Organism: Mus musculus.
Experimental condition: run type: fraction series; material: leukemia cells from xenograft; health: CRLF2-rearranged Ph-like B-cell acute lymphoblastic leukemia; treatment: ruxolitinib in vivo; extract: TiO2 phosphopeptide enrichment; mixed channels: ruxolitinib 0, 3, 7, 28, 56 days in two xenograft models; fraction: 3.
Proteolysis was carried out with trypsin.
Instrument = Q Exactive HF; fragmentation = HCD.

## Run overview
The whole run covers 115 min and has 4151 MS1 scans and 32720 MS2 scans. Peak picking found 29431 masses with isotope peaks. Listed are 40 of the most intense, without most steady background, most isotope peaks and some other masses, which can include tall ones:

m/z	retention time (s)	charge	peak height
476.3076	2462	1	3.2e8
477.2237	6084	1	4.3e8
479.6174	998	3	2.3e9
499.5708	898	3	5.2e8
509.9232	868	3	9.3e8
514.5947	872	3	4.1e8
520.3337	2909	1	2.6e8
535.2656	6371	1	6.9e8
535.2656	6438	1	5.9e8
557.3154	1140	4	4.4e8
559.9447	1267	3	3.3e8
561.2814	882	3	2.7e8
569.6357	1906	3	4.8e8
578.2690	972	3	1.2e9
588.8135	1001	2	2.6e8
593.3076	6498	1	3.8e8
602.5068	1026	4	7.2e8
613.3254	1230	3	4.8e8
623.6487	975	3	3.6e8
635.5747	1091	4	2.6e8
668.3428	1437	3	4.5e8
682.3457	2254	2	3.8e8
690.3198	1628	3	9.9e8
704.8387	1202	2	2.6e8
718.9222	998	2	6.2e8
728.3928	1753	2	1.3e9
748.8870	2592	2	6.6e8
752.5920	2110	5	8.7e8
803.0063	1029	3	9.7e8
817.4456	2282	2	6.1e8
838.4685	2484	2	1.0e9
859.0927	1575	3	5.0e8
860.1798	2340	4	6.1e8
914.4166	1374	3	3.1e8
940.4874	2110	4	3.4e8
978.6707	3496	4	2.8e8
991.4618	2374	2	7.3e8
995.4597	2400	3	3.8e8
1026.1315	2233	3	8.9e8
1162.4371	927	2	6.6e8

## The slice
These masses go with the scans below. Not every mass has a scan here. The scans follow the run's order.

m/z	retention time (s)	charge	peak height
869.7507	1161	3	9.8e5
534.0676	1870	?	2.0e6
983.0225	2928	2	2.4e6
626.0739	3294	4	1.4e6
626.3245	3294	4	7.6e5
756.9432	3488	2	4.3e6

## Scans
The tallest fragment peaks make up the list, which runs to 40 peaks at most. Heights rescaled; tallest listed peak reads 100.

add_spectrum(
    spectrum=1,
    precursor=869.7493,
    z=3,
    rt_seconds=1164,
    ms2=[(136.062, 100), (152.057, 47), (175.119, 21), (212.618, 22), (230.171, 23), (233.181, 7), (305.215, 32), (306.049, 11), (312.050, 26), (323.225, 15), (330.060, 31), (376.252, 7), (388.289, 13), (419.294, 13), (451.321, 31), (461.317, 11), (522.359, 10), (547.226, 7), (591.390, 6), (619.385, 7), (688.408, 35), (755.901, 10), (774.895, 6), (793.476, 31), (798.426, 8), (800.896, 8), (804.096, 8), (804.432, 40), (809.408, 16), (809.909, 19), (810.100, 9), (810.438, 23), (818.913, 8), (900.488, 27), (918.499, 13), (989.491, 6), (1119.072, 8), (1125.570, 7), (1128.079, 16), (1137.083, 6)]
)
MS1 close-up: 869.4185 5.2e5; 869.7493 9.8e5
Peptide matches: {"(tmtpro)-RSAS(ph)PDYNRTNS(ph)PSSAK(tmtpro) at M+1": "85%", "something unlisted": "15%"}
Interpreted peaks: {"y1+": 451.321, "y2+": 522.359, "y5+": 793.476, "b1+": 461.317, "b3+": 619.385, "y11-H3PO4++": 755.901, "b4-H3PO4+": 688.408, "b6-H3PO4+": 900.488, "b11-H3PO4++": 774.895, "a3+": 591.390, "cleaved tag": 305.215}

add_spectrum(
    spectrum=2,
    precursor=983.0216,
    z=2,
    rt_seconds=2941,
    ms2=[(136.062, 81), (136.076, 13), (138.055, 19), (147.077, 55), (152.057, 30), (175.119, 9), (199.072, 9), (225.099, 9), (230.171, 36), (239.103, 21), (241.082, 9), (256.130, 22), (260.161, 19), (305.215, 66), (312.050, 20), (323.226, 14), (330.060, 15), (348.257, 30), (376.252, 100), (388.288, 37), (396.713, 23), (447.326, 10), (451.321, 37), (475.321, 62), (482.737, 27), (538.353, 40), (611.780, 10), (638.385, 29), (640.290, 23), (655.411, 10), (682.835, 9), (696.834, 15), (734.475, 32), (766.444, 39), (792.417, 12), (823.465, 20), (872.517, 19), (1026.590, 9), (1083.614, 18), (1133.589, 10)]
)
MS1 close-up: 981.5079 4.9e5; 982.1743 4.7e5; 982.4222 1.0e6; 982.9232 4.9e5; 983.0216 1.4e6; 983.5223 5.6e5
Peptide matches: {"(tmtpro)-AVYQGPGSS(ph)PVK(tmtpro)S": "80%", "(tmtpro)-AVYQGPGS(ph)SPVK(tmtpro)S": "20%"}
The site of the modification is ambiguous.
Interpreted peaks (best match): {"y2+": 538.353, "y4+": 734.475, "b1+": 376.252, "b2+": 475.321, "b3+": 638.385, "b4+": 766.444, "b5+": 823.465, "b9-H3PO4+": 1133.589, "a1+": 348.257, "a2+": 447.326, "Imm-Y": 136.076, "cleaved tag": 305.215}

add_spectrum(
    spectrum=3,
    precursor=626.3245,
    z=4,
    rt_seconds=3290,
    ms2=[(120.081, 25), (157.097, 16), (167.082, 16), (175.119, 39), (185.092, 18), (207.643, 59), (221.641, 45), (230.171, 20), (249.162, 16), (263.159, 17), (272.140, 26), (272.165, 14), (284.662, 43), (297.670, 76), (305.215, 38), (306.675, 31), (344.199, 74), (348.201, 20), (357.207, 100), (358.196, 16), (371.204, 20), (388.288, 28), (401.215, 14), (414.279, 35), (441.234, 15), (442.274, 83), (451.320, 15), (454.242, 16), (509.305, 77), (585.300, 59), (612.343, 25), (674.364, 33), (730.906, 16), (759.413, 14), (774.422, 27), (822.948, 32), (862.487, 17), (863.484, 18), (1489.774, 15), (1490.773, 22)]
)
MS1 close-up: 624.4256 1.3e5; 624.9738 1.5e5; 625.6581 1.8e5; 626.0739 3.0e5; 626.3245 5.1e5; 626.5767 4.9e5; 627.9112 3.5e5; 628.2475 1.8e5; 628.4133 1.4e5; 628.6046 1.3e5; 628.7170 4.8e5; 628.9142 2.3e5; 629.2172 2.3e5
Peptide matches: {"(tmtpro)-HTS(ph)FPSLSQDK(tmtpro)PSPER at M+1": "60%", "(tmtpro)-HT(ph)SFPSLSQDK(tmtpro)PSPER at M+1": "35%"}
The site of the modification is ambiguous.
Interpreted peaks (best match): {"y1+": 175.119, "y3+": 401.215, "y5+": 585.300, "y6++": 509.305, "y9++": 674.364, "y10++": 730.906, "y11++": 774.422, "y12++": 822.948, "b1+": 442.274, "b1++": 221.641, "b2++": 272.165, "b2-H2O++": 263.159, "b3-H3PO4+": 612.343, "b3-H3PO4++": 306.675, "b4-H3PO4+": 759.413, "a1+": 414.279, "PS-CO internal": 157.097, "PS-H2O internal": 167.082, "PS internal": 185.092, "Imm-F": 120.081, "cleaved tag": 305.215}

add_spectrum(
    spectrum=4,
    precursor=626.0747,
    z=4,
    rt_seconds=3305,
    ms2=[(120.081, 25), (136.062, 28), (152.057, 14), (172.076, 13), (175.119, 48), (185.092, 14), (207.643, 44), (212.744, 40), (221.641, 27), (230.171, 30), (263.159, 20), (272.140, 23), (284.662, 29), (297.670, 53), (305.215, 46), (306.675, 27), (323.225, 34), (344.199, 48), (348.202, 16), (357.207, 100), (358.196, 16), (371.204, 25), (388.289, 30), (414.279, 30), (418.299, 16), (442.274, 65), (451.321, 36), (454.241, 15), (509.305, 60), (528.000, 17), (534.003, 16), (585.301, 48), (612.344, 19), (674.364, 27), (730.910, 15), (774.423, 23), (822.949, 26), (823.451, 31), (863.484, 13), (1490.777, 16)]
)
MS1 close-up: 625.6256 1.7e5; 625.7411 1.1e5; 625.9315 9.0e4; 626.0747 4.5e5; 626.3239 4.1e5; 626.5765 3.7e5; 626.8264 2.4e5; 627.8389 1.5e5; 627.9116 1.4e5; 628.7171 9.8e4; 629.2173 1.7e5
Peptide matches: {"(tmtpro)-HT(ph)SFPSLSQDK(tmtpro)PSPER": "80%", "(tmtpro)-HTS(ph)FPSLSQDK(tmtpro)PSPER": "20%"}
The site of the modification is ambiguous.
Interpreted peaks (best match): {"y1+": 175.119, "y5+": 585.301, "y6++": 509.305, "y9++": 674.364, "y10++": 730.910, "y11++": 774.423, "y12++": 822.949, "b1+": 442.274, "b1++": 221.641, "b2-H3PO4++": 263.159, "b3-H3PO4+": 612.344, "b3-H3PO4++": 306.675, "a1+": 414.279, "Imm-F": 120.081, "cleaved tag": 305.215, "y12++ iso1": 823.451}

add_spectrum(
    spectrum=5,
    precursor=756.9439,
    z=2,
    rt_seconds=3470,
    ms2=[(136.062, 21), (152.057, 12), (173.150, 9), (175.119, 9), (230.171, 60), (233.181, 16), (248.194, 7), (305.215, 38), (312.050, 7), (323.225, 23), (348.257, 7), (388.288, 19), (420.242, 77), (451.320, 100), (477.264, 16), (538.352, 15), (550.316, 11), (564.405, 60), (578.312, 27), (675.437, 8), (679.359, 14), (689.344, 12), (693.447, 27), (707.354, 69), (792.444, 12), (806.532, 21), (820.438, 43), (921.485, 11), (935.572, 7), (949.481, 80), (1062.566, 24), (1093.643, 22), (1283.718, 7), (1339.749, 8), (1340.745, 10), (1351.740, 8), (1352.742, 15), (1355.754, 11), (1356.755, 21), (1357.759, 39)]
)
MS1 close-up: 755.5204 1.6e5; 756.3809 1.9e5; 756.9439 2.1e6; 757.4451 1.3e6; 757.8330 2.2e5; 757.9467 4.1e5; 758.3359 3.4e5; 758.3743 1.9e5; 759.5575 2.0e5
Peptide matches: {"(tmtpro)-DGTELELK(tmtpro)": "99%"}
Interpreted peaks: {"y1+": 451.320, "y2+": 564.405, "y3+": 693.447, "y4+": 806.532, "y5+": 935.572, "y7+": 1093.643, "b1+": 420.242, "b2+": 477.264, "b3+": 578.312, "b4+": 707.354, "b5+": 820.438, "b6+": 949.481, "b7+": 1062.566, "y3-H2O+": 675.437, "b4-H2O+": 689.344, "a3+": 550.316, "a4+": 679.359, "a5+": 792.444, "a6+": 921.485, "cleaved tag": 305.215}

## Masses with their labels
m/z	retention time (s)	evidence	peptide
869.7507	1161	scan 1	(tmtpro)-RSAS(ph)PDYNRTNS(ph)PSSAK(tmtpro) at M+1
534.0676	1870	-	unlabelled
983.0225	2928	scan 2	(tmtpro)-AVYQGPGSS(ph)PVK(tmtpro)S (site uncertain)
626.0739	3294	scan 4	(tmtpro)-HT(ph)SFPSLSQDK(tmtpro)PSPER (site uncertain)
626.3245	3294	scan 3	(tmtpro)-HTS(ph)FPSLSQDK(tmtpro)PSPER at M+1 (site uncertain)
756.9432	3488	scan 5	(tmtpro)-DGTELELK(tmtpro)